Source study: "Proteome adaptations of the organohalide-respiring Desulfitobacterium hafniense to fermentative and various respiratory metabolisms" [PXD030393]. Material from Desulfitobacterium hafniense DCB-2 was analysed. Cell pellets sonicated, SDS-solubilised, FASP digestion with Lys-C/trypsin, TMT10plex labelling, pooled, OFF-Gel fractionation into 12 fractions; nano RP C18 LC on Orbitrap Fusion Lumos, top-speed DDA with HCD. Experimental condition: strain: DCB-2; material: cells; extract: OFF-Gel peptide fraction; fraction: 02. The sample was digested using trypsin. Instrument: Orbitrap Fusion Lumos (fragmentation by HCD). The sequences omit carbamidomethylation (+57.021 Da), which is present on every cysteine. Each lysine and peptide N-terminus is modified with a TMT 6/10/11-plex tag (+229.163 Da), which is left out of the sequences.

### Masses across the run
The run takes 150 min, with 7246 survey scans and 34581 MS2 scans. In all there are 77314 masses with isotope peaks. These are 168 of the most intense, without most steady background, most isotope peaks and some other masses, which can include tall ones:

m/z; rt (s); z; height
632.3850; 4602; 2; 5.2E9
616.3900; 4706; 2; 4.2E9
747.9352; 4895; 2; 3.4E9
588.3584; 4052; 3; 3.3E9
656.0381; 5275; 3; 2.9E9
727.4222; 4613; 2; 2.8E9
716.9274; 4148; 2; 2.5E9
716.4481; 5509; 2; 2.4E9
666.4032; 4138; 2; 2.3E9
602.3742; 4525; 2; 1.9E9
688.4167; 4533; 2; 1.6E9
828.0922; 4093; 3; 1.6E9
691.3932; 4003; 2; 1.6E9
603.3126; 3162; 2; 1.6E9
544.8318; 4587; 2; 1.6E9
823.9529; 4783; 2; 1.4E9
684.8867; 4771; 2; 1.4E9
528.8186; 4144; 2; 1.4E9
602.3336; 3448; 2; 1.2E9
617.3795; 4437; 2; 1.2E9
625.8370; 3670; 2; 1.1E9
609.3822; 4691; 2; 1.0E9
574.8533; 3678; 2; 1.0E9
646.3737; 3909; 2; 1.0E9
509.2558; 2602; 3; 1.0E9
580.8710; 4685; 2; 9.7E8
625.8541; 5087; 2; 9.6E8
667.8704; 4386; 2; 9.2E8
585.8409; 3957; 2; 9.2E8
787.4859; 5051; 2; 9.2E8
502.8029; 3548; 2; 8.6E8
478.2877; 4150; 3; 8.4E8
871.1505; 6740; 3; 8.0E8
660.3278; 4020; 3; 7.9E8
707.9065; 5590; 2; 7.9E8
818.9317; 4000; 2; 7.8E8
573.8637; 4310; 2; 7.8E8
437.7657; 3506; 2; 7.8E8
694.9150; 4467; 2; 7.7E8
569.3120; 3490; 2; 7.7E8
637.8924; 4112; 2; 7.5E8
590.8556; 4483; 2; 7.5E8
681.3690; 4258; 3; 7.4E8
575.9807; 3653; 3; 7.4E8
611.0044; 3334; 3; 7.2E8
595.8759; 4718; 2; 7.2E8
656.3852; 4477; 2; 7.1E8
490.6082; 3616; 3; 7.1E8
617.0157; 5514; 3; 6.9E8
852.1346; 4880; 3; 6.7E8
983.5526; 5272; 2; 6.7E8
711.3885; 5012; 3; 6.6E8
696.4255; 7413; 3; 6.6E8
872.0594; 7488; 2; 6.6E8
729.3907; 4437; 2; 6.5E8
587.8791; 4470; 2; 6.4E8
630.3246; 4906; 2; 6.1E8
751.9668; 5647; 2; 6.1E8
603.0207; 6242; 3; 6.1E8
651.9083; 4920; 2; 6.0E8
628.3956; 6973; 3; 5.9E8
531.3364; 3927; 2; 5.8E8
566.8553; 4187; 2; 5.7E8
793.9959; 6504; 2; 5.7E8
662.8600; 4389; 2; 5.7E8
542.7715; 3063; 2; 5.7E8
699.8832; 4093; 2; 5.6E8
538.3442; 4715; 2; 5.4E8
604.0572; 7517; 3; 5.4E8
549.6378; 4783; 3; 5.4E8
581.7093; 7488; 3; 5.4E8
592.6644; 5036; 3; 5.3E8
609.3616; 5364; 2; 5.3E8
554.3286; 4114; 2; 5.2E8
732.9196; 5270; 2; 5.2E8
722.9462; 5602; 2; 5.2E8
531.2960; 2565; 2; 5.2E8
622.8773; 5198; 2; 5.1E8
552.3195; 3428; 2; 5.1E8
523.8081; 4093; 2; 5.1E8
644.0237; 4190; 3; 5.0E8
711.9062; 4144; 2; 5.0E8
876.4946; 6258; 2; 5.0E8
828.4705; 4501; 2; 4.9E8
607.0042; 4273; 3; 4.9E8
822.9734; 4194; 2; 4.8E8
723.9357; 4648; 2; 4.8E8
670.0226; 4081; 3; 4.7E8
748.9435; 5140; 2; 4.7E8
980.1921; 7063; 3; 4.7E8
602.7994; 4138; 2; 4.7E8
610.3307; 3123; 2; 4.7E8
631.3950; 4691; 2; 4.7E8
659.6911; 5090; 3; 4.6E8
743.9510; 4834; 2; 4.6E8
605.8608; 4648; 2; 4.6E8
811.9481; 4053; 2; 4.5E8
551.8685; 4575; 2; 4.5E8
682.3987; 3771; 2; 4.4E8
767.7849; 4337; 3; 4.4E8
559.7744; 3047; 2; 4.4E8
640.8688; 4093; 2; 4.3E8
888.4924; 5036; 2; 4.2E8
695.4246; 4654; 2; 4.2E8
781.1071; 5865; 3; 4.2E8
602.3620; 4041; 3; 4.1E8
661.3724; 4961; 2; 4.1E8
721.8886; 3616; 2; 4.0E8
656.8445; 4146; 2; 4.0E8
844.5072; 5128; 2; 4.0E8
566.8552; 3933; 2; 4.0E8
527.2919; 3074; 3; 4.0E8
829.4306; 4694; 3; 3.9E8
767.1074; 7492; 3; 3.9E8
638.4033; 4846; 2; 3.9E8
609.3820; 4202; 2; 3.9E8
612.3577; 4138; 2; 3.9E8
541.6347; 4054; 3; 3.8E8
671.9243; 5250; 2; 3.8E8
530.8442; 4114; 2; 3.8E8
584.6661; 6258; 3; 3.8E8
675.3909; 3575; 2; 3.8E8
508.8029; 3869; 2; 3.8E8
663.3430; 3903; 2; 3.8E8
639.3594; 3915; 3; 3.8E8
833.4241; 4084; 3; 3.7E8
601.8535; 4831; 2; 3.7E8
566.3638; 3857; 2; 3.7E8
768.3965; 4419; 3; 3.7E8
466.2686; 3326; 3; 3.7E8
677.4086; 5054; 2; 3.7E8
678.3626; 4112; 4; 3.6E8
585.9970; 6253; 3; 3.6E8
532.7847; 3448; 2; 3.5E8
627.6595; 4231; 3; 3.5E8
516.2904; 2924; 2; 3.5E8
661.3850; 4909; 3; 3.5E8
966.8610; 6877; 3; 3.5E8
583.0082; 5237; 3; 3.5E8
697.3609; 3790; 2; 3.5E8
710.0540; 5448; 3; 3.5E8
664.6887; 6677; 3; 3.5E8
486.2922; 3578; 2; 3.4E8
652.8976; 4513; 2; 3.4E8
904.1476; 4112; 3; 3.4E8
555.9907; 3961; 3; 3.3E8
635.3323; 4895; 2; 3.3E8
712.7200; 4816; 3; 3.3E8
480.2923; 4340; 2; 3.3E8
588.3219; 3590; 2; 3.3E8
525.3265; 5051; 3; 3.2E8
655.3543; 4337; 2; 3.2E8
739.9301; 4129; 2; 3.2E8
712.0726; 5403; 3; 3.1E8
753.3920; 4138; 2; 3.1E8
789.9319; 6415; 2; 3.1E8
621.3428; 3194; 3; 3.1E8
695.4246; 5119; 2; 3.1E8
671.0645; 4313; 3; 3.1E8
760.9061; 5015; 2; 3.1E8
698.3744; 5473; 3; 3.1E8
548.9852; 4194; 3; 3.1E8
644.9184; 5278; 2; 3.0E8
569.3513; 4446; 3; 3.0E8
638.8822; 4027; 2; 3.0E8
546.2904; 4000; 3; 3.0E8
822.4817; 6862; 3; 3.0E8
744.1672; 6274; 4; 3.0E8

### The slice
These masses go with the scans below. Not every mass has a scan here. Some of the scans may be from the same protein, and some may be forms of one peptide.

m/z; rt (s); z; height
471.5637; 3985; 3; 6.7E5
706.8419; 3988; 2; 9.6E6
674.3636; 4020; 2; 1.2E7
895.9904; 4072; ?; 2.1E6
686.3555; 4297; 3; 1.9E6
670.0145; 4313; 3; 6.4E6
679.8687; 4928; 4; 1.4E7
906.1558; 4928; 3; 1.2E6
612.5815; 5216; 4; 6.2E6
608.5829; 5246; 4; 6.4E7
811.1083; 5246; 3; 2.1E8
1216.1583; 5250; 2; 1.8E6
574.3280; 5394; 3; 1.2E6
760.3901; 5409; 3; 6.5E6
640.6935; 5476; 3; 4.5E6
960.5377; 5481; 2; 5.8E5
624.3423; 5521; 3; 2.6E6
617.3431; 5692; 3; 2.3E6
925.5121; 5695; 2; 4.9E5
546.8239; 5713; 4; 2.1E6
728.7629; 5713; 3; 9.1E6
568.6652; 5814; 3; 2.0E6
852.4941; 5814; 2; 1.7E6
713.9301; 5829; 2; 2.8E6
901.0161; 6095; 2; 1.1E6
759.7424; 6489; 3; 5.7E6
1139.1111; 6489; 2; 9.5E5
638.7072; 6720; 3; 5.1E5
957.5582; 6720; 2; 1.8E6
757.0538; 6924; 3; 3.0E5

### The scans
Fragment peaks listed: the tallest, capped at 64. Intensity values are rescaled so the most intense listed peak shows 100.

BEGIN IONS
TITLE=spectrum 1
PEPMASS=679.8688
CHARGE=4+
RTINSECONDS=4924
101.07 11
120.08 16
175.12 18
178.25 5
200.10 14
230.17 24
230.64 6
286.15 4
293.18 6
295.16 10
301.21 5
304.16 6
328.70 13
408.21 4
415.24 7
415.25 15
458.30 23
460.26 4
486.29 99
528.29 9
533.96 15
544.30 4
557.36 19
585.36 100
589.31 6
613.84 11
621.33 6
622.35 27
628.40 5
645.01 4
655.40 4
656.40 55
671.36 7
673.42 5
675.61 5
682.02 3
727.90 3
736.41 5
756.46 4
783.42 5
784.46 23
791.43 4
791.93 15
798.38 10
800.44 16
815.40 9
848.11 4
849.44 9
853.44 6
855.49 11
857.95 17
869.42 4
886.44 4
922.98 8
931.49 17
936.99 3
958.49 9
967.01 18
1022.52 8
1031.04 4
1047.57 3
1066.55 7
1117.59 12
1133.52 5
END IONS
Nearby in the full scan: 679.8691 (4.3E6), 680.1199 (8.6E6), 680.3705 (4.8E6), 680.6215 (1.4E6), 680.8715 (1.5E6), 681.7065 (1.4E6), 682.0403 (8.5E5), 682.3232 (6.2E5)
Rank 1: AGGAVAQAFDQIDKAPEERER
Est. probability: 99%
Runners-up: none found
Protein: Elongation factor Tu (tuf, B8G1W4)
Matched peaks:
101.07	Imm-Q
120.08	Imm-F
175.12	y1
200.10	int(AQ)
230.17	intact tag
230.64	y3++
286.15	y2-H2O
295.16	y4++
301.21	b1
304.16	y2
408.21	y6++
415.24	y8+++
415.25	b3
458.30	a4
460.26	y3
486.29	b4
533.96	y11+++
557.36	a5
585.36	b5
589.31	y4
613.84	y8-NH3++
621.33	y13+++
622.35	y8++
628.40	a6
645.01	y14+++
655.40	int(KAPE)
656.40	b6
671.36	y9-NH3++
675.61	precursor-NH3++++
727.90	y10-NH3++
736.41	y10++
756.46	a7
784.46	b7
791.43	y11-H2O++
791.93	y11-NH3++
798.38	y6-NH3
800.44	y11++
815.40	y6
849.44	y12-NH3++
855.49	b8
857.95	y12++
869.42	y7-NH3
886.44	y7
922.98	y13-NH3++
931.49	y13++
958.49	y14-NH3++
967.01	y14++
1022.52	y15-NH3++
1031.04	y15++
1066.55	y16++
1117.59	b10

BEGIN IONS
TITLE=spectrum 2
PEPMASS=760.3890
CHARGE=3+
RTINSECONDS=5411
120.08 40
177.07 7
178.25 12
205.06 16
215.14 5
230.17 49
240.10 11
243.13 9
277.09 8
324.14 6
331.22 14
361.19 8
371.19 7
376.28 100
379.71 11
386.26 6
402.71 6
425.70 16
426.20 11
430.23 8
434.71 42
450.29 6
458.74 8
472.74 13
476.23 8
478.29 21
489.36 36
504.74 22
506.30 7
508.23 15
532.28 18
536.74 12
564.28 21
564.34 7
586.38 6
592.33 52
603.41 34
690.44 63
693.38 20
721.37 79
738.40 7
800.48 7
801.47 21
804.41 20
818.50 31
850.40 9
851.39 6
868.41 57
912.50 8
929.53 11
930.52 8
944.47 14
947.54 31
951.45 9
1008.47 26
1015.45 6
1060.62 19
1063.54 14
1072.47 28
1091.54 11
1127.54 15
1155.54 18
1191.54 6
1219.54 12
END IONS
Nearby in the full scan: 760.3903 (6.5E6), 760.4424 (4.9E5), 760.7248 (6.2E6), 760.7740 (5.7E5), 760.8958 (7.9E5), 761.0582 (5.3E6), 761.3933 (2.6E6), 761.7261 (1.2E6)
Rank 1: TFNEM(ox)M(ox)GFLEQSNIK
Est. probability: 99%
Runners-up: none found
Protein: Metallophosphoesterase (Dhaf_3376, B8G2P4)
Matched peaks:
120.08	Imm-F
177.07	int(M(ox)G-CO)
205.06	int(M(ox)G)
215.14	int(LE-CO)
230.17	intact tag
243.13	int(LE)
277.09	int(EM(ox))
331.22	b1
371.19	int(LEQ)
376.28	y1
450.29	a2
478.29	b2
489.36	y2
564.34	a3
586.38	y3-NH3
592.33	b3
603.41	y3
690.44	y4
693.38	a4
721.37	b4
800.48	y5-H2O
801.47	y5-NH3
804.41	b5-CH4SO
818.50	y5
850.40	b5-H2O
851.39	b5-NH3
868.41	b5
929.53	y6-H2O
930.52	y6-NH3
947.54	y6
951.45	b6-CH4SO
1008.47	b7-CH4SO
1015.45	b6
1060.62	y7
1072.47	b7
1155.54	b8-CH4SO
1191.54	a8
1219.54	b8

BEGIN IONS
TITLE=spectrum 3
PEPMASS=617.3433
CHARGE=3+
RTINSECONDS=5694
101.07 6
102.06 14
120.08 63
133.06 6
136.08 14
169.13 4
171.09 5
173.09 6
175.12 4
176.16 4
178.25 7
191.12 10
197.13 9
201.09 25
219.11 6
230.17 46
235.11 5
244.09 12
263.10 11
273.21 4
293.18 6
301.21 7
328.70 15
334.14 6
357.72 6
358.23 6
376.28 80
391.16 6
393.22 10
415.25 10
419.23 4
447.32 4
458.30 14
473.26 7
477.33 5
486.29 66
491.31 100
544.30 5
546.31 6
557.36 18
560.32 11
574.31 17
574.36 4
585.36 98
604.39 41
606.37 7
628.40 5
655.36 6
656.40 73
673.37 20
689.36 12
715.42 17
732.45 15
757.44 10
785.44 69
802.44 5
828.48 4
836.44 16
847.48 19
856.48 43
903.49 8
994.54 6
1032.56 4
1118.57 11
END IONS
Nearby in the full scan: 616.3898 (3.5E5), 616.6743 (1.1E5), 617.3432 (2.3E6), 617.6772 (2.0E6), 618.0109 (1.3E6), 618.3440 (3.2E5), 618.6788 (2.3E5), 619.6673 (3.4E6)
Against scan 1, this peptide measures about 866.44 Da lighter. Recurring here: that scan's b1, b3, b4, b5 and b6.
Rank 1: AGGAVAQ(deam)AFDQIDK
Est. probability: 99%
Runners-up: none found
Protein: Elongation factor Tu (tuf, B8G1W4)
Matched peaks:
101.07	Imm-Q
120.08	Imm-F
173.09	int(AQ(deam)-CO)
191.12	int(AF-CO)
201.09	int(AQ(deam))
219.11	int(AF)
230.17	intact tag
235.11	int(FD-CO)
244.09	int(DQ)
263.10	int(FD)
273.21	a1
301.21	b1
334.14	int(AFD)
357.72	y4-H2O++
358.23	b2
376.28	y1
391.16	int(FDQ)
415.25	b3
458.30	a4
486.29	b4
491.31	y2
557.36	a5
585.36	b5
604.39	y3
628.40	a6
656.40	b6
715.42	y4-NH3
732.45	y4
757.44	a7
785.44	b7
828.48	a8
847.48	y5
856.48	b8
994.54	y6
1118.57	b10

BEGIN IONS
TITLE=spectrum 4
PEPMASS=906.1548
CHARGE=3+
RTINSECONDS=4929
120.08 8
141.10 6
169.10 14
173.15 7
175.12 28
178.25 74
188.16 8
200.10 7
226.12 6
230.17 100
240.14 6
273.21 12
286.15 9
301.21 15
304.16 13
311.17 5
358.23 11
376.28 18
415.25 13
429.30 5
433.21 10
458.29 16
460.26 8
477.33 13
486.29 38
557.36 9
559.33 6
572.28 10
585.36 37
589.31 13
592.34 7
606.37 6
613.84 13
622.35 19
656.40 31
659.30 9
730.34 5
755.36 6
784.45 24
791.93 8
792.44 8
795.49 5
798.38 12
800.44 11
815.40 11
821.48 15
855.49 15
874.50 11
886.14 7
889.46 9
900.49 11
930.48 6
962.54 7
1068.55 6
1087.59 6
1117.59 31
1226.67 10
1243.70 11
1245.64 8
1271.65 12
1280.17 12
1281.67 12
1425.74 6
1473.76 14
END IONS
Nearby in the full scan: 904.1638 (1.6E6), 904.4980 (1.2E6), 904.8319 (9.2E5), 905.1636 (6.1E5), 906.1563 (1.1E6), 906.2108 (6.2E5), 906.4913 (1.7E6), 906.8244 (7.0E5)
Same neutral mass as scan 1, at another charge and at about the same time. Recurring here: scan 1's b10, y1, y2, y3, y4, y6, y8++ and y11++.
Rank 1: AGGAVAQAFDQIDKAPEERER
Est. probability: 99%
Runners-up: none found
Protein: Elongation factor Tu (tuf, B8G1W4)
Matched peaks:
120.08	Imm-F
141.10	int(AP-CO)
169.10	int(AP)
175.12	y1
200.10	int(AQ)
230.17	intact tag
273.21	a1
286.15	y2-H2O
301.21	b1
304.16	y2
358.23	b2
415.25	b3
429.30	int(KA)
458.29	a4
460.26	y3
486.29	b4
557.36	a5
572.28	y4-NH3
585.36	b5
589.31	y4
613.84	y8-NH3++
622.35	y8++
656.40	b6
784.45	b7
791.93	y11-NH3++
798.38	y6-NH3
800.44	y11++
815.40	y6
855.49	b8
900.49	precursor-NH3+++
1117.59	b10
1226.67	y8-NH3
1243.70	y8
1245.64	b11
1473.76	b13

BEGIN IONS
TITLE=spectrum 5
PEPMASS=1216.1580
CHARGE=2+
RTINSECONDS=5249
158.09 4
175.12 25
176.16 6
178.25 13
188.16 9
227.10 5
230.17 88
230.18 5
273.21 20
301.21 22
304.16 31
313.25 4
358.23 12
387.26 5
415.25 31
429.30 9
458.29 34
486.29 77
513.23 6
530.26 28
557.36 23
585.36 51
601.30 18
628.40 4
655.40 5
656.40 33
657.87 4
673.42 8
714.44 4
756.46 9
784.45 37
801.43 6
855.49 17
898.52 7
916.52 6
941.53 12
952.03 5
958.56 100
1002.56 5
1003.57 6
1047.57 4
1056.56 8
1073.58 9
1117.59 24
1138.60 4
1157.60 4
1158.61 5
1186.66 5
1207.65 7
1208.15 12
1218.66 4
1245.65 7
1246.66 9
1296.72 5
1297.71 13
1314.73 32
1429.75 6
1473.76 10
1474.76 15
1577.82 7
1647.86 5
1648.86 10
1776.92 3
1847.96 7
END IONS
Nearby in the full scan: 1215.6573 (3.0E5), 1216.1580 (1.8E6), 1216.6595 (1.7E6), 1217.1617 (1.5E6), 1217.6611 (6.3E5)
Relative to scan 4, the neutral mass is about 285.14 Da lighter. The peaks in common include scan 4's b6, b7, b8, b10, b11, b13, y1 and y2. Shifted by that mass, divided by the ion's charge: that scan's y6 to 530.26 (y4 here), y8 to 958.56 (y6 here), y11++ to 657.87 (y9++ here).
Rank 1: AGGAVAQAFDQIDKAPEER
Est. probability: 99%
Runners-up: none found
Protein: Elongation factor Tu (tuf, B8G1W4)
Matched peaks:
158.09	y1-NH3
175.12	y1
227.10	int(PE)
230.17	intact tag
273.21	a1
301.21	b1
304.16	y2
358.23	b2
387.26	a3
415.25	b3
429.30	int(KA)
458.29	a4
486.29	b4
513.23	y4-NH3
530.26	y4
557.36	a5
585.36	b5
601.30	y5
628.40	a6
655.40	int(KAPE)
656.40	b6
657.87	y9++
714.44	int(QIDK)
756.46	a7
784.45	b7
855.49	b8
941.53	y6-NH3
958.56	y6
1002.56	b9
1003.57	b9 13C
1056.56	y7-NH3
1073.58	y7
1117.59	b10
1186.66	y8
1207.65	precursor-NH3++
1208.15	precursor-NH3++ 13C
1245.65	b11
1246.66	b11 13C
1296.72	y9-H2O
1297.71	y9-NH3
1314.73	y9
1429.75	y10
1473.76	b13
1474.76	b13 13C
1647.86	y12
1648.86	y12 13C

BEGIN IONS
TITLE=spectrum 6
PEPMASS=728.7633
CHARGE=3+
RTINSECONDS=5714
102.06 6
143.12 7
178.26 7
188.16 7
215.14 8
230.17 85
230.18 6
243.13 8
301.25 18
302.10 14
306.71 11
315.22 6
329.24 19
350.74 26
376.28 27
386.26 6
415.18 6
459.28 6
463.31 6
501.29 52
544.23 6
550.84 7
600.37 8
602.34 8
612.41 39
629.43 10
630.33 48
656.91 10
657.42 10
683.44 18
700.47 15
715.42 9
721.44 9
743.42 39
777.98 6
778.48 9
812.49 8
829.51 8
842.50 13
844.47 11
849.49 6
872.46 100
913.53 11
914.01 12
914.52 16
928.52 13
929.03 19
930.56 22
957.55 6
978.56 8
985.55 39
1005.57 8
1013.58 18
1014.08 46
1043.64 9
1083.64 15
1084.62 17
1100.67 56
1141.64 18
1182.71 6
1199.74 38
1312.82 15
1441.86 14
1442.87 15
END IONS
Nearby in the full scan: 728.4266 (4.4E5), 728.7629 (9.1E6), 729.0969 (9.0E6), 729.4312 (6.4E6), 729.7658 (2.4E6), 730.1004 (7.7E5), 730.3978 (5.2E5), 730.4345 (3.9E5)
Rank 1: VGDEIEIVGLTEAPRK
Est. probability: 99%
Runners-up: none found
Protein: Elongation factor Tu (tuf, B8G1W4)
Matched peaks:
102.06	Imm-E
215.14	int(LT)
230.17	intact tag
243.13	int(EI)
301.25	a1
302.10	int(GDE)
306.71	y3-NH3++
315.22	y3++
329.24	b1
350.74	y4++
376.28	y1
386.26	b2
415.18	int(GDEI)
501.29	b3
550.84	y8++
600.37	y9++
602.34	a4
612.41	y3-NH3
629.43	y3
630.33	b4
656.91	y10++
657.42	y10++ 13C
683.44	y4-NH3
700.47	y4
715.42	a5
721.44	y11++
743.42	b5
777.98	y12++
778.48	y12++ 13C
812.49	y5-NH3
829.51	y5
842.50	y13++
844.47	a6
872.46	b6
913.53	y6-NH3
928.52	y15++
929.03	y15++ 13C
930.56	y6
957.55	a7
985.55	b7
1043.64	y7
1083.64	y8-NH3
1084.62	b8
1100.67	y8
1141.64	b9
1182.71	y9-NH3
1199.74	y9
1312.82	y10
1441.86	y11
1442.87	y11 13C

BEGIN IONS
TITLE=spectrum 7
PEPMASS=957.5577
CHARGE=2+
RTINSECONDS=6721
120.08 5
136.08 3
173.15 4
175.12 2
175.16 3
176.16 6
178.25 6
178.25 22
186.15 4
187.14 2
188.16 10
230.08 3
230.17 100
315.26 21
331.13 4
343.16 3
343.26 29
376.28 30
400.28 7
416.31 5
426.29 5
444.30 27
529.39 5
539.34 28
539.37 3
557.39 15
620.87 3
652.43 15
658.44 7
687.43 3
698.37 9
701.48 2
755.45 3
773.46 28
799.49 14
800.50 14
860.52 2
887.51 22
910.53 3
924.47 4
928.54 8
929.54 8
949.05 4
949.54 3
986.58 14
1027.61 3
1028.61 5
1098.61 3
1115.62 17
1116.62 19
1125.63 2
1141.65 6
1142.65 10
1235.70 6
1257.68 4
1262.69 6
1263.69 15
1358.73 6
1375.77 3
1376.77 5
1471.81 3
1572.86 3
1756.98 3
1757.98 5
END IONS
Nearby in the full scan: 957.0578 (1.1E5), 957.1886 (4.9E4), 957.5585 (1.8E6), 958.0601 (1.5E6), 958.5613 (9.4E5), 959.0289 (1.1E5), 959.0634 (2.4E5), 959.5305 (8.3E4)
Rank 1: LTLTDNVEFLYK
Est. probability: 99%
Runners-up: none found
Protein: dTDP-4-dehydrorhamnose 3,5-epimerase (Dhaf_4471, B8FVS1)
Matched peaks:
120.08	Imm-F
136.08	Imm-Y
230.08	int(DN)
230.17	intact tag
315.26	a1
331.13	int(TDN)
343.16	int(NVE)
343.26	b1
376.28	y1
416.31	a2
426.29	b2-H2O
444.30	b2
529.39	a3
539.34	y2
539.37	b3-H2O
557.39	b3
652.43	y3
658.44	b4
755.45	b5-H2O
773.46	b5
799.49	y4
800.50	y4 13C
887.51	b6
910.53	y5-H2O
928.54	y5
929.54	y5 13C
986.58	b7
1027.61	y6
1115.62	b8
1116.62	b8 13C
1141.65	y7
1262.69	b9
1375.77	b10

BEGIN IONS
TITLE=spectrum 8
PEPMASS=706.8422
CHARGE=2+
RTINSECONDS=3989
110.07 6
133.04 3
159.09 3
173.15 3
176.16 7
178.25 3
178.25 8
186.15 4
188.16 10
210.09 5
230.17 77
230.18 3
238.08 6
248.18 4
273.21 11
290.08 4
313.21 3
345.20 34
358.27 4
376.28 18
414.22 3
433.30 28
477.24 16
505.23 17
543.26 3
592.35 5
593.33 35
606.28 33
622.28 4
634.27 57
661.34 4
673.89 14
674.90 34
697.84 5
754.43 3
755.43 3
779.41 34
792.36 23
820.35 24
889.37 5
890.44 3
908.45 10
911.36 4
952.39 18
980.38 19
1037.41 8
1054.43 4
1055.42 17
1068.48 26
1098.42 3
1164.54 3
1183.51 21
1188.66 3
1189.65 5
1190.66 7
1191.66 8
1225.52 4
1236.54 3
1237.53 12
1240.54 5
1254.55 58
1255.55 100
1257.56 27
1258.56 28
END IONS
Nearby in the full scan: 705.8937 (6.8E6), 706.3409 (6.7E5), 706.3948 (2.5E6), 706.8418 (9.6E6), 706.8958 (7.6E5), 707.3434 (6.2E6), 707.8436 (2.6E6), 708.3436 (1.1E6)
Rank 1: DCEWCGK
Est. probability: 99%
Runners-up: none found
Protein: Elongation factor Tu (tuf, B8G1W4)
Matched peaks:
133.04	Imm-C(cam)
159.09	Imm-W
230.17	intact tag
345.20	b1
358.27	y1-H2O
376.28	y1
433.30	y2
477.24	a2
505.23	b2
593.33	y3
606.28	a3
634.27	b3
697.84	precursor-H2O++
779.41	y4
792.36	a4
820.35	b4
890.44	y5-H2O
908.45	y5
952.39	a5
980.38	b5
1037.41	b6
1068.48	y6

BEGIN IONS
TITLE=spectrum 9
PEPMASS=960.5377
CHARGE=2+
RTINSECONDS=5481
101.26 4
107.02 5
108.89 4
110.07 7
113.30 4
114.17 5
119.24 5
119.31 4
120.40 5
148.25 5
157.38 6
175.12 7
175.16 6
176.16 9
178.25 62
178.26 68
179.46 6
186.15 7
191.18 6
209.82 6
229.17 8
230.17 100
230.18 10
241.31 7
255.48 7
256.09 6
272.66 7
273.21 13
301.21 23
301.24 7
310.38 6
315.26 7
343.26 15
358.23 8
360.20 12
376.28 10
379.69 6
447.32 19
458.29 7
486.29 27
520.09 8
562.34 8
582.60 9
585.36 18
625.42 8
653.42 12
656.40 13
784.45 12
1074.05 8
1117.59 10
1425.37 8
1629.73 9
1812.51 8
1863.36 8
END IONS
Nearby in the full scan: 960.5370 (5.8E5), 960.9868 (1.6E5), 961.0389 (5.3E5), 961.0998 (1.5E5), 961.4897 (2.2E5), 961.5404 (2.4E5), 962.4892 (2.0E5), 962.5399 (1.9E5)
Compared with scan 5, the neutral mass is about 511.24 Da lighter. Recurring here: that scan's b1, b2, b4, b5, b6, b7 and b10. Shifted by that mass: that scan's y6 to 447.32 (y2 here), y7 to 562.34 (y3 here).
Rank 1: AGGAVAQAFDQIDKA
Est. probability: 99%
Runners-up: none found
Protein: Elongation factor Tu (tuf, B8G1W4)
Matched peaks:
230.17	intact tag
273.21	a1
301.21	b1
358.23	b2
447.32	y2
458.29	a4
486.29	b4
562.34	y3
585.36	b5
656.40	b6
784.45	b7
1117.59	b10

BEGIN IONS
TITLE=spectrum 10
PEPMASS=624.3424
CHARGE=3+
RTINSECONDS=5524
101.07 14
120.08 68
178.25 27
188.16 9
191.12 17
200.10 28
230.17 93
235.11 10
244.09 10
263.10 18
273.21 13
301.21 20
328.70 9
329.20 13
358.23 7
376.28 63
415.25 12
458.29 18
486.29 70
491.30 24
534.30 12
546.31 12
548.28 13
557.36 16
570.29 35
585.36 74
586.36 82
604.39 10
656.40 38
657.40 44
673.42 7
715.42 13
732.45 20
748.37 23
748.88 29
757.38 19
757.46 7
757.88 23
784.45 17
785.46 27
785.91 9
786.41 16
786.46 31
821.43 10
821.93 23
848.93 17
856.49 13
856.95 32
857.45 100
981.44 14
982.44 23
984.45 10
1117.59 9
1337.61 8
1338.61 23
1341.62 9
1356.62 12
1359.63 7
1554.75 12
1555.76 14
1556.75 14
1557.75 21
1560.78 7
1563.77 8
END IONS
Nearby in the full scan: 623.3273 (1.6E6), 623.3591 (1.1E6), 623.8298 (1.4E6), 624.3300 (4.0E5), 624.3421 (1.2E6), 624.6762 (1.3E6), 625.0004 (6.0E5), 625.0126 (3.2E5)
Relative to scan 3, this peptide measures about 21.00 Da heavier. Shared peaks include that scan's b3, b4, b5, b6, y1, y2, y3 and y4.
Rank 1: AGGAVAQAFDQIDK with a sodium ion in place of a proton (+21.982 Da); the site is not settled
Est. probability: 90%
Runners-up: none found
Protein: Elongation factor Tu (tuf, B8G1W4)
Matched peaks:
101.07	Imm-Q
120.08	Imm-F
230.17	intact tag
273.21	a1
301.21	b1
358.23	b2
376.28	y1
415.25	b3
458.29	a4
486.29	b4
491.30	y2
557.36	a5
585.36	b5
604.39	y3
656.40	b6
715.42	y4-NH3
732.45	y4
784.45	b7
785.91	y13++
786.41	y13++ 13C

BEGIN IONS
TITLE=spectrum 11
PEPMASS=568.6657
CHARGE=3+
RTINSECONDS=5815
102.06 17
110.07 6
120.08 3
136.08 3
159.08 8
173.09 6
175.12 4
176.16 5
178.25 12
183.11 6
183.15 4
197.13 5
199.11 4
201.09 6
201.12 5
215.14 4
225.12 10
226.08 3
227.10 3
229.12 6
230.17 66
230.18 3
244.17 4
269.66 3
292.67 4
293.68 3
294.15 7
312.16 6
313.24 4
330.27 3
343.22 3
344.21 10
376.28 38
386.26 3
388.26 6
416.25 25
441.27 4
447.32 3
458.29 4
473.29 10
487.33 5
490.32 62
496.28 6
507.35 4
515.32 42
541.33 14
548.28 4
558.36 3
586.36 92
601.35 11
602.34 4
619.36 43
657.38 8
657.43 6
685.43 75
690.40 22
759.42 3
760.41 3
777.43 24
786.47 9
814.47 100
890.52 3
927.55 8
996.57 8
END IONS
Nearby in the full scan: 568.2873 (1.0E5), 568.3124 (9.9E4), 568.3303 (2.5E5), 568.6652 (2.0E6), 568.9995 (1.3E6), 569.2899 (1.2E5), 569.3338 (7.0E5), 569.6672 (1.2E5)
Rank 1: WVAVELSAENK
Est. probability: 99%
Runners-up: none found
Protein: dTDP-4-dehydrorhamnose 3,5-epimerase (Dhaf_4471, B8FVS1)
Matched peaks:
102.06	Imm-E
159.08	int(SA)
173.09	int(AE-CO)
183.11	int(LS-H2O)
201.09	int(AE)
201.12	int(LS)
229.12	int(VE)
230.17	intact tag
376.28	y1
388.26	a1
416.25	b1
473.29	y2-NH3
487.33	a2
490.32	y2
515.32	b2
558.36	a3
586.36	b3
601.35	y3-H2O
602.34	y3-NH3
619.36	y3
657.43	a4
685.43	b4
690.40	y4
759.42	y5-H2O
777.43	y5
786.47	a5
814.47	b5
890.52	y6
927.55	b6
996.57	b7-H2O

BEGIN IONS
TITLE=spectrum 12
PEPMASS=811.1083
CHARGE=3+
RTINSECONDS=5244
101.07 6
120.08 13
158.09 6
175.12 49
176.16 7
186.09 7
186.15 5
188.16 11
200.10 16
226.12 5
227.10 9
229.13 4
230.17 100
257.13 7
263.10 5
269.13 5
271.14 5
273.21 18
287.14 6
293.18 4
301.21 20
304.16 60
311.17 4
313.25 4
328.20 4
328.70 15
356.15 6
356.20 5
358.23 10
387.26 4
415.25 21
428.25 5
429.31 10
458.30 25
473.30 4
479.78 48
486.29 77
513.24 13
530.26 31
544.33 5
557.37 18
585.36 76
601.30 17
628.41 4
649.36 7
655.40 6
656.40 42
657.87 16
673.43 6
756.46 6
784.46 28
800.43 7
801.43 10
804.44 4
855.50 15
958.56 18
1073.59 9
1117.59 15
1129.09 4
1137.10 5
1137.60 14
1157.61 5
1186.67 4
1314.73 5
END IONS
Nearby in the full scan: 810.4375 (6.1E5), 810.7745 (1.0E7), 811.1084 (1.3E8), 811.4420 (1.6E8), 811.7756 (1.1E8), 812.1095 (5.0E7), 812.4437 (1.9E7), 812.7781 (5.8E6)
Same neutral mass as scan 5, at another charge and at about the same time. Shared peaks include scan 5's y2, y4, y5, y6, y7, y8, y9 and y9++.
Rank 1: AGGAVAQAFDQIDKAPEER
Est. probability: 99%
Runners-up: none found
Protein: Elongation factor Tu (tuf, B8G1W4)
Matched peaks:
101.07	Imm-Q
120.08	Imm-F
158.09	y1-NH3
175.12	y1
186.09	int(GGA)
200.10	int(AQ)
227.10	int(PE)
230.17	intact tag
263.10	int(FD)
271.14	int(AQA)
273.21	a1
287.14	y2-NH3
301.21	b1
304.16	y2
356.15	int(PEE)
358.23	b2
387.26	a3
415.25	b3
429.31	int(KA)
458.30	a4
473.30	int(DK)
479.78	y6++
486.29	b4
513.24	y4-NH3
530.26	y4
544.33	int(DKA)
557.37	a5
585.36	b5
601.30	y5
628.41	a6
649.36	y9-NH3++
655.40	int(KAPE)
656.40	b6
657.87	y9++
756.46	a7
784.46	b7
855.50	b8
958.56	y6
1073.59	y7
1117.59	b10
1186.67	y8
1314.73	y9

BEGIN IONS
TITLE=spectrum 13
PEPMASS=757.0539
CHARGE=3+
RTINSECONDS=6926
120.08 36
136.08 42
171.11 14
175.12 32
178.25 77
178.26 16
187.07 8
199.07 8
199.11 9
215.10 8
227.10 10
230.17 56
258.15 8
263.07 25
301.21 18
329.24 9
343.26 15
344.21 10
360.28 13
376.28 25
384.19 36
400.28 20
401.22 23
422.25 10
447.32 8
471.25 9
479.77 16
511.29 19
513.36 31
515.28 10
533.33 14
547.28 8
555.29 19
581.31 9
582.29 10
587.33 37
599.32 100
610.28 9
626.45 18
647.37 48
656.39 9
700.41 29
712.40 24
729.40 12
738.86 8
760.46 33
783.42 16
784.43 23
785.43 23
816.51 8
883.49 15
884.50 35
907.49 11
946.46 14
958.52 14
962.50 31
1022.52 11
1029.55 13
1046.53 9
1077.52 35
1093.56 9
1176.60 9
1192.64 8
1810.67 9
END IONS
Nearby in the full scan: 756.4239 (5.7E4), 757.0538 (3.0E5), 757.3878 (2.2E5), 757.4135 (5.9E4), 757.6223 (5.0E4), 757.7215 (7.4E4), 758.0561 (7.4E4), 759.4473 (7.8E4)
Rank 1: IW(kyn)NLM(ox)DAVDSYIPTPER
Est. probability: 90%
Runners-up: none found
Protein: Elongation factor Tu (tuf, B8G1W4)
Matched peaks:
136.08	Imm-Y
175.12	y1
230.17	intact tag
343.26	b1
384.19	y3-NH3
401.22	y3
533.33	b2
581.31	y5-H2O
582.29	y5-NH3
599.32	y5
647.37	b3
712.40	y6
760.46	b4
907.49	b5
958.52	b6-CH4SO
962.50	y8
1022.52	b6
1077.52	y9
1093.56	b7
1176.60	y10
1192.64	b8

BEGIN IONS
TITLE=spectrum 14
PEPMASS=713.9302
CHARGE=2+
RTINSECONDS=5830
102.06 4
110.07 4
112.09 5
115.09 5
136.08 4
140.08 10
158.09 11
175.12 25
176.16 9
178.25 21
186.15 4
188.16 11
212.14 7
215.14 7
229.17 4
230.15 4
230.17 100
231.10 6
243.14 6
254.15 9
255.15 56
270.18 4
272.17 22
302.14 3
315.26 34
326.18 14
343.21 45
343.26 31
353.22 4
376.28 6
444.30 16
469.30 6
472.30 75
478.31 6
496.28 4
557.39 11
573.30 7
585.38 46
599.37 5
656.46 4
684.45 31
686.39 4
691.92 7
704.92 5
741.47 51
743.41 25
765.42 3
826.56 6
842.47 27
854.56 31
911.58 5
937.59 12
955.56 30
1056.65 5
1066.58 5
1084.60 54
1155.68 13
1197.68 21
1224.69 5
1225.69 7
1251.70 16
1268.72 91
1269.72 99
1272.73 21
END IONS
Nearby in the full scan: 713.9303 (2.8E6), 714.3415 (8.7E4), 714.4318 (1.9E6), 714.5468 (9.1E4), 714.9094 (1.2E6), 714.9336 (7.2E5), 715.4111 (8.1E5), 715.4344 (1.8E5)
Rank 1: IEIVGLTEAPR
Est. probability: 99%
Runners-up: none found
Protein: Elongation factor Tu (tuf, B8G1W4)
Matched peaks:
102.06	Imm-E
112.09	Imm-R-NH3
158.09	y1-NH3
175.12	y1
215.14	int(LT)
230.17	intact tag
231.10	int(TE)
243.14	int(EI)
255.15	y2-NH3
270.18	int(IVG)
272.17	y2
302.14	int(TEA)
315.26	a1
326.18	y3-NH3
343.21	y3
343.26	b1
444.30	a2
472.30	b2
557.39	a3
573.30	y5
585.38	b3
656.46	a4
684.45	b4
686.39	y6
704.92	precursor-H2O++
741.47	b5
743.41	y7
826.56	a6
842.47	y8
854.56	b6
937.59	b7-H2O
955.56	y9
1066.58	y10-H2O
1084.60	y10
1155.68	b9

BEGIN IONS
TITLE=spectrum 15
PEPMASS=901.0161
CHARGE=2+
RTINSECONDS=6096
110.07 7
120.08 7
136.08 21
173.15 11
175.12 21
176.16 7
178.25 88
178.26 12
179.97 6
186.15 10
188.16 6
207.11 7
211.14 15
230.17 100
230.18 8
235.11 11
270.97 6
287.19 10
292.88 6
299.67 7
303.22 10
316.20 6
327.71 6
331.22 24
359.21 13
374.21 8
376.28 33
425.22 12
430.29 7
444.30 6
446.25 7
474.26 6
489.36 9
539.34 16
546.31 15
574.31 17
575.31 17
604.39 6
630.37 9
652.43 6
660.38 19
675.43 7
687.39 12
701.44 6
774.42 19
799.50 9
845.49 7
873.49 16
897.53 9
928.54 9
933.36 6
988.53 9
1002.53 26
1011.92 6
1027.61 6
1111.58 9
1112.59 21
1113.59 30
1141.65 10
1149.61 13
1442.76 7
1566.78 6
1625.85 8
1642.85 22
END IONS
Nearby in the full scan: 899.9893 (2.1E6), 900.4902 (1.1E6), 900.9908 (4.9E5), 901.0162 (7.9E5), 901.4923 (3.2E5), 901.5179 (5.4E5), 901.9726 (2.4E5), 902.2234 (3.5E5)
Against scan 7, this peptide measures about 113.08 Da lighter. The peaks in common include scan 7's y1, y2, y3, y4, y5, y6 and y7. Moved by the same mass: that scan's b2 to 331.22 (b1 here), b3 to 444.30 (b2 here), b5 to 660.38 (b4 here), b6 to 774.42 (b5 here), b7 to 873.49 (b6 here).
Rank 1: TLTDNVEFLYK
Est. probability: 99%
Runners-up: none found
Protein: dTDP-4-dehydrorhamnose 3,5-epimerase (Dhaf_4471, B8FVS1)
Matched peaks:
120.08	Imm-F
136.08	Imm-Y
230.17	intact tag
303.22	a1
331.22	b1
376.28	y1
444.30	b2
539.34	y2
652.43	y3
660.38	b4
774.42	b5
799.50	y4
845.49	a6
873.49	b6
928.54	y5
1002.53	b7
1027.61	y6
1141.65	y7
1149.61	b8

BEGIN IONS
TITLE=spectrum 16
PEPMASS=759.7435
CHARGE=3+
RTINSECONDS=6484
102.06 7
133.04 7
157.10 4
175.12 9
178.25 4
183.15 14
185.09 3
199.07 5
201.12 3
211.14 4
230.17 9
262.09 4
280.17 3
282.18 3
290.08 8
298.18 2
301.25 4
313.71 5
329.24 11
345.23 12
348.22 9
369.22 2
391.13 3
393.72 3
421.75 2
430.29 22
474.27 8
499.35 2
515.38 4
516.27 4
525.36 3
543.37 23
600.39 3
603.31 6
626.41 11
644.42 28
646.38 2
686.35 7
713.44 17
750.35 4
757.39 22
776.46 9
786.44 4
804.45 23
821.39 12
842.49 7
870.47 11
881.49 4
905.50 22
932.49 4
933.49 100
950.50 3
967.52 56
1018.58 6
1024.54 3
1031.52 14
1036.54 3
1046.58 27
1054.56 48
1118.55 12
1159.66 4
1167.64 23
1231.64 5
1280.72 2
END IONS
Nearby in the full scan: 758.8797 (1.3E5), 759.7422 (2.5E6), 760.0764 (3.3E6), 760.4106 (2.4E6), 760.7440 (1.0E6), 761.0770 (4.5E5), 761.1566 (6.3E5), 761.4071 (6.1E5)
Rank 1: VTITCEIISPIAM(ox)EEGLR
Est. probability: 99%
Runners-up: none found
Protein: Elongation factor Tu (tuf, B8G1W4)
Matched peaks:
102.06	Imm-E
133.04	Imm-C(cam)
157.10	int(SP-CO)
175.12	y1
183.15	int(PI-CO)
185.09	int(SP)
201.12	int(IS)
211.14	int(PI)
230.17	intact tag
262.09	int(TC)
280.17	int(ISP-H2O)
282.18	int(PIA)
290.08	int(CE)
298.18	int(ISP)
301.25	a1
329.24	b1
345.23	y3
369.22	int(SPIA)
391.13	int(TCE)
430.29	b2
474.27	y4
515.38	a3
516.27	y9++
525.36	b3-H2O
543.37	b3
603.31	y5
626.41	b4-H2O
644.42	b4
686.35	y6-CH4SO
750.35	y6
757.39	y7-CH4SO
776.46	a5
786.44	b5-H2O
804.45	b5
821.39	y7
870.47	y8-CH4SO
905.50	a6
933.49	b6
967.52	y9-CH4SO
1018.58	a7
1031.52	y9
1046.58	b7
1054.56	y10-CH4SO
1118.55	y10
1159.66	b8
1167.64	y11-CH4SO
1231.64	y11
1280.72	y12-CH4SO

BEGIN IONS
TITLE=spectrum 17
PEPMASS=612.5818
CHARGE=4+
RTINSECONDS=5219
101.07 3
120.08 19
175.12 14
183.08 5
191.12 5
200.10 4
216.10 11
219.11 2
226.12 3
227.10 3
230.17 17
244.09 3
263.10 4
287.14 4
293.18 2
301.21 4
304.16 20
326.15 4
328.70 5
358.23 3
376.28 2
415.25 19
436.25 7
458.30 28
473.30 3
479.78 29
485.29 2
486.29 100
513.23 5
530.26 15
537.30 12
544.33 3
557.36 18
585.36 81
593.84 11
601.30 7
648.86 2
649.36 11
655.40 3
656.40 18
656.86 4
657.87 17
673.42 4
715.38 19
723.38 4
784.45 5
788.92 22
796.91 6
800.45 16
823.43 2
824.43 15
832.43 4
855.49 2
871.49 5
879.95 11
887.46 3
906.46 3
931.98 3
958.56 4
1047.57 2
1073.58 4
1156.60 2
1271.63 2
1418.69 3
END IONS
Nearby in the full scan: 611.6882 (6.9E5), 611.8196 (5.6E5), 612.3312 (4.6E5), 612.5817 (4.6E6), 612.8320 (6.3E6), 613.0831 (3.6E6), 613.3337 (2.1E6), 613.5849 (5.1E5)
Rank 1: unknown

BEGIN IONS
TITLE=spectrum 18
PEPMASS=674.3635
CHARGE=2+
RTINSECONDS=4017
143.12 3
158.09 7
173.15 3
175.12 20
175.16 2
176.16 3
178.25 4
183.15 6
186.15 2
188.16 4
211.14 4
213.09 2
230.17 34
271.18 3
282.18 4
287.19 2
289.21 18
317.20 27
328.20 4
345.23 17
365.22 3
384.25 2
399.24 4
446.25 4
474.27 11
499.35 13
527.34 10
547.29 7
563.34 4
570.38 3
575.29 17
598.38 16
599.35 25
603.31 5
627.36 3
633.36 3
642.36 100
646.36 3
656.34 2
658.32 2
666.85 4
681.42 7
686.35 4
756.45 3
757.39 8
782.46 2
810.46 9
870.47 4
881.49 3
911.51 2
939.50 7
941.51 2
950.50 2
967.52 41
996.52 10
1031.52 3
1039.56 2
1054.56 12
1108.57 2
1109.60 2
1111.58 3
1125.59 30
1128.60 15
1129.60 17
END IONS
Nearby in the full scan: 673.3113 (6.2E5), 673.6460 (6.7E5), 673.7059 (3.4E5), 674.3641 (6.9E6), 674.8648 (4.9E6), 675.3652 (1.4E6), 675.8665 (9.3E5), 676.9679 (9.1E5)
Against scan 16, the neutral mass is about 929.50 Da lighter. The peaks in common include that scan's y1, y3, y4, y5 and y9.
Rank 1: SPIAM(ox)EEGLR
Est. probability: 99%
Runners-up: none found
Protein: Elongation factor Tu (tuf, B8G1W4)
Matched peaks:
158.09	y1-NH3
175.12	y1
230.17	intact tag
271.18	y2-NH3
282.18	int(PIA)
289.21	a1
317.20	b1
328.20	y3-NH3
345.23	y3
474.27	y4
499.35	a3
527.34	b3
570.38	a4
598.38	b4
603.31	y5
642.36	precursor-CH4SO++
681.42	b5-CH4SO
686.35	y6-CH4SO
757.39	y7-CH4SO
810.46	b6-CH4SO
870.47	y8-CH4SO
939.50	b7-CH4SO
967.52	y9-CH4SO
996.52	b8-CH4SO
1031.52	y9

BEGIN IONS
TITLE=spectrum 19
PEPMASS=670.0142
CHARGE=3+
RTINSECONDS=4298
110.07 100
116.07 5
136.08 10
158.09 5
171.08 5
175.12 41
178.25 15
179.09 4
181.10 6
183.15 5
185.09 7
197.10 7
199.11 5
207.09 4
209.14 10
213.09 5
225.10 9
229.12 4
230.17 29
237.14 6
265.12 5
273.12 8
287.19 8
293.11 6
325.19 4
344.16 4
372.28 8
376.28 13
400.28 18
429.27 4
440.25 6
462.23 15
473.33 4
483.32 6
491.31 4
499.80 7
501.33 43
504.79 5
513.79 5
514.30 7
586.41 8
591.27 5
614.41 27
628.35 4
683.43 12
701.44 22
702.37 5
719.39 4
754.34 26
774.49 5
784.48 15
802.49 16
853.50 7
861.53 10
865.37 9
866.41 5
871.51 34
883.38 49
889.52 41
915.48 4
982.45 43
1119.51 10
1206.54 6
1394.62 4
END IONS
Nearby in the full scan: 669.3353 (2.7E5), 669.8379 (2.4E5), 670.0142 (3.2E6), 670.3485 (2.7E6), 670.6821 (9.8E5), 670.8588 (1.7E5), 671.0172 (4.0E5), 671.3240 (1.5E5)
Rank 1: GITISTSHVEYETAN(deam)R
Est. probability: 99%
Runners-up: none found
Protein: Elongation factor Tu (tuf, B8G1W4)
Matched peaks:
110.07	Imm-H
136.08	Imm-Y
158.09	y1-NH3
175.12	y1
181.10	y3++
197.10	int(SH-CO)
207.09	int(SH-H2O)
209.14	int(HV-CO)
225.10	int(SH)
229.12	int(VE)
230.17	intact tag
237.14	int(HV)
265.12	int(EY-CO)
273.12	y2-NH3
287.19	b1
293.11	int(EY)
344.16	y3-NH3
372.28	a2
400.28	b2
462.23	y4
473.33	a3
483.32	b3-H2O
501.33	b3
504.79	b8-H2O++
513.79	b8++
586.41	a4
591.27	y5
614.41	b4
683.43	b5-H2O
701.44	b5
754.34	y6
774.49	a6
784.48	b6-H2O
802.49	b6
861.53	a7
865.37	y7-H2O
871.51	b7-H2O
883.38	y7
889.52	b7
982.45	y8
1119.51	y9
1206.54	y10
1394.62	y12

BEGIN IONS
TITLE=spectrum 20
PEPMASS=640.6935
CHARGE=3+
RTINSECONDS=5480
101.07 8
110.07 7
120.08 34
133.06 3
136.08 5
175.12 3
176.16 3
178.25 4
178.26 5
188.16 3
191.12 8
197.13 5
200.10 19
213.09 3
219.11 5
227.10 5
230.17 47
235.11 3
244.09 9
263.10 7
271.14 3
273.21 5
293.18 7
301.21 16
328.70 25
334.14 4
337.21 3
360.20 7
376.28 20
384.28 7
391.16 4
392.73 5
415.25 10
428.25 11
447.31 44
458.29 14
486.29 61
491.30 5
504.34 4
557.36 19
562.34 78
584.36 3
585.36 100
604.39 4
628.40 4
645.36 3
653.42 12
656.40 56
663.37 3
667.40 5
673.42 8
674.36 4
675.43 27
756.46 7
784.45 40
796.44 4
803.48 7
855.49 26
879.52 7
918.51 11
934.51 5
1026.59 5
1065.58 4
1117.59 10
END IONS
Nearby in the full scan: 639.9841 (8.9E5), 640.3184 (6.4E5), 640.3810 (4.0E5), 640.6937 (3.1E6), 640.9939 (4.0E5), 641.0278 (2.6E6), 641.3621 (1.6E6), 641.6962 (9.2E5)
The same neutral mass as scan 9, at another charge and at about the same time. The peaks in common include that scan's b1, b4, b5, b6, b7, b10, y2 and y3.
Rank 1: AGGAVAQAFDQIDKA
Est. probability: 99%
Runners-up: none found
Protein: Elongation factor Tu (tuf, B8G1W4)
Matched peaks:
101.07	Imm-Q
120.08	Imm-F
191.12	int(AF-CO)
200.10	int(AQ)
219.11	int(AF)
230.17	intact tag
235.11	int(FD-CO)
244.09	int(DQ)
263.10	int(FD)
271.14	int(AQA)
273.21	a1
301.21	b1
334.14	int(AFD)
391.16	int(FDQ)
415.25	b3
447.31	y2
458.29	a4
486.29	b4
557.36	a5
562.34	y3
585.36	b5
628.40	a6
656.40	b6
675.43	y4
756.46	a7
784.45	b7
803.48	y5
855.49	b8
918.51	y6
1065.58	y7
1117.59	b10

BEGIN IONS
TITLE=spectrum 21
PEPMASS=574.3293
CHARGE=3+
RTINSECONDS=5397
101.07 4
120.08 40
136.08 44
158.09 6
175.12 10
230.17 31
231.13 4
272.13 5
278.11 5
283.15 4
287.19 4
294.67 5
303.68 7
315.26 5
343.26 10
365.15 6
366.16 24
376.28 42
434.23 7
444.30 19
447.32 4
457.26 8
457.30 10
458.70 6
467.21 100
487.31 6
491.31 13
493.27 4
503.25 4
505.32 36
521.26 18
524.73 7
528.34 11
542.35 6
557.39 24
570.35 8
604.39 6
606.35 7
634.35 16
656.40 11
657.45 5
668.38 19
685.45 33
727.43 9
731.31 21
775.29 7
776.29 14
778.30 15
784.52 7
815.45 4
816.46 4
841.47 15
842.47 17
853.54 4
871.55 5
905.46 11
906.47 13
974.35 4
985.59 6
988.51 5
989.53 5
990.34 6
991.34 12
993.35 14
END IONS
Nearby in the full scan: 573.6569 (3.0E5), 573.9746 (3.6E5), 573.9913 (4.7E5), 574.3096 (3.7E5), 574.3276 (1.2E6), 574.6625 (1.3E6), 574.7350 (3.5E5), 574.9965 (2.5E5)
Relative to scan 20, the neutral mass is about 199.09 Da lighter. Moved by the same mass: scan 20's b4 to 287.19 (b1 here), b6 to 457.30 (b3 here), b8 to 656.40 (b5 here), y5 to 604.39 (y3 here).
Rank 1: GAVAQAFDQIDK
Est. probability: 99%
Runners-up: none found
Protein: Elongation factor Tu (tuf, B8G1W4)
Matched peaks:
101.07	Imm-Q
120.08	Imm-F
230.17	intact tag
287.19	b1
376.28	y1
457.30	b3
491.31	y2
528.34	b4
604.39	y3
656.40	b5
727.43	b6
989.53	b8

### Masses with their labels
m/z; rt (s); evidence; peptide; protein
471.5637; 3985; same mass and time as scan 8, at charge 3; DCEWCGK; tuf
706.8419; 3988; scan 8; DCEWCGK; tuf
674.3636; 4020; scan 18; SPIAM(ox)EEGLR; tuf
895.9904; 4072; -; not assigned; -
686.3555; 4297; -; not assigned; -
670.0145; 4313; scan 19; GITISTSHVEYETAN(deam)R; tuf
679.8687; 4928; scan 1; AGGAVAQAFDQIDKAPEERER; tuf
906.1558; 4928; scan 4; AGGAVAQAFDQIDKAPEERER; tuf
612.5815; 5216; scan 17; not assigned; -
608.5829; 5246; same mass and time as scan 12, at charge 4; AGGAVAQAFDQIDKAPEER; tuf
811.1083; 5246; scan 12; AGGAVAQAFDQIDKAPEER; tuf
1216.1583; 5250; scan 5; AGGAVAQAFDQIDKAPEER; tuf
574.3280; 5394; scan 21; GAVAQAFDQIDK; tuf
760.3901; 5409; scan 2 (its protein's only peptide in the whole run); TFNEM(ox)M(ox)GFLEQSNIK; Metallophosphoesterase (B8G2P4) (rests on one peptide)
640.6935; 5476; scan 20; AGGAVAQAFDQIDKA; tuf
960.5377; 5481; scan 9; AGGAVAQAFDQIDKA; tuf
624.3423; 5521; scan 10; AGGAVAQAFDQIDK, carrying a sodium ion in place of a proton (+21.982 Da) at an undetermined site; tuf
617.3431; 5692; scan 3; AGGAVAQ(deam)AFDQIDK; tuf
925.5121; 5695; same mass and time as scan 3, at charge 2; AGGAVAQ(deam)AFDQIDK; tuf
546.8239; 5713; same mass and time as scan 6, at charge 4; VGDEIEIVGLTEAPRK; tuf
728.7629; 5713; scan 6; VGDEIEIVGLTEAPRK; tuf
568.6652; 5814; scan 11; WVAVELSAENK; dTDP-4-dehydrorhamnose 3,5-epimerase (B8FVS1)
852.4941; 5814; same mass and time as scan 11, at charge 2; WVAVELSAENK; dTDP-4-dehydrorhamnose 3,5-epimerase (B8FVS1)
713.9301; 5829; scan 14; IEIVGLTEAPR; tuf
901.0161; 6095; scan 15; TLTDNVEFLYK; dTDP-4-dehydrorhamnose 3,5-epimerase (B8FVS1)
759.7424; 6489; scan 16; VTITCEIISPIAM(ox)EEGLR; tuf
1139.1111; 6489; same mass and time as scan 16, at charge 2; VTITCEIISPIAM(ox)EEGLR; tuf
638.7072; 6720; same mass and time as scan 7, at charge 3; LTLTDNVEFLYK; dTDP-4-dehydrorhamnose 3,5-epimerase (B8FVS1)
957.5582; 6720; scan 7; LTLTDNVEFLYK; dTDP-4-dehydrorhamnose 3,5-epimerase (B8FVS1)
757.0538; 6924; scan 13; IW(kyn)NLM(ox)DAVDSYIPTPER; tuf

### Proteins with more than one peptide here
- Scans 1, 3, 4, 5, 6, 8, 9, 10, 12, 13, 14, 16, 18, 19, 20 and 21: 12 peptides of Elongation factor Tu (tuf, B8G1W4). These scans cover residues 39-75, 187-210, 244-259 and 363-380 of its 400 residues.
- Scans 7, 11 and 15: 3 peptides of dTDP-4-dehydrorhamnose 3,5-epimerase (Dhaf_4471, B8FVS1). These scans cover residues 98-108 and 122-133 of its 186 residues.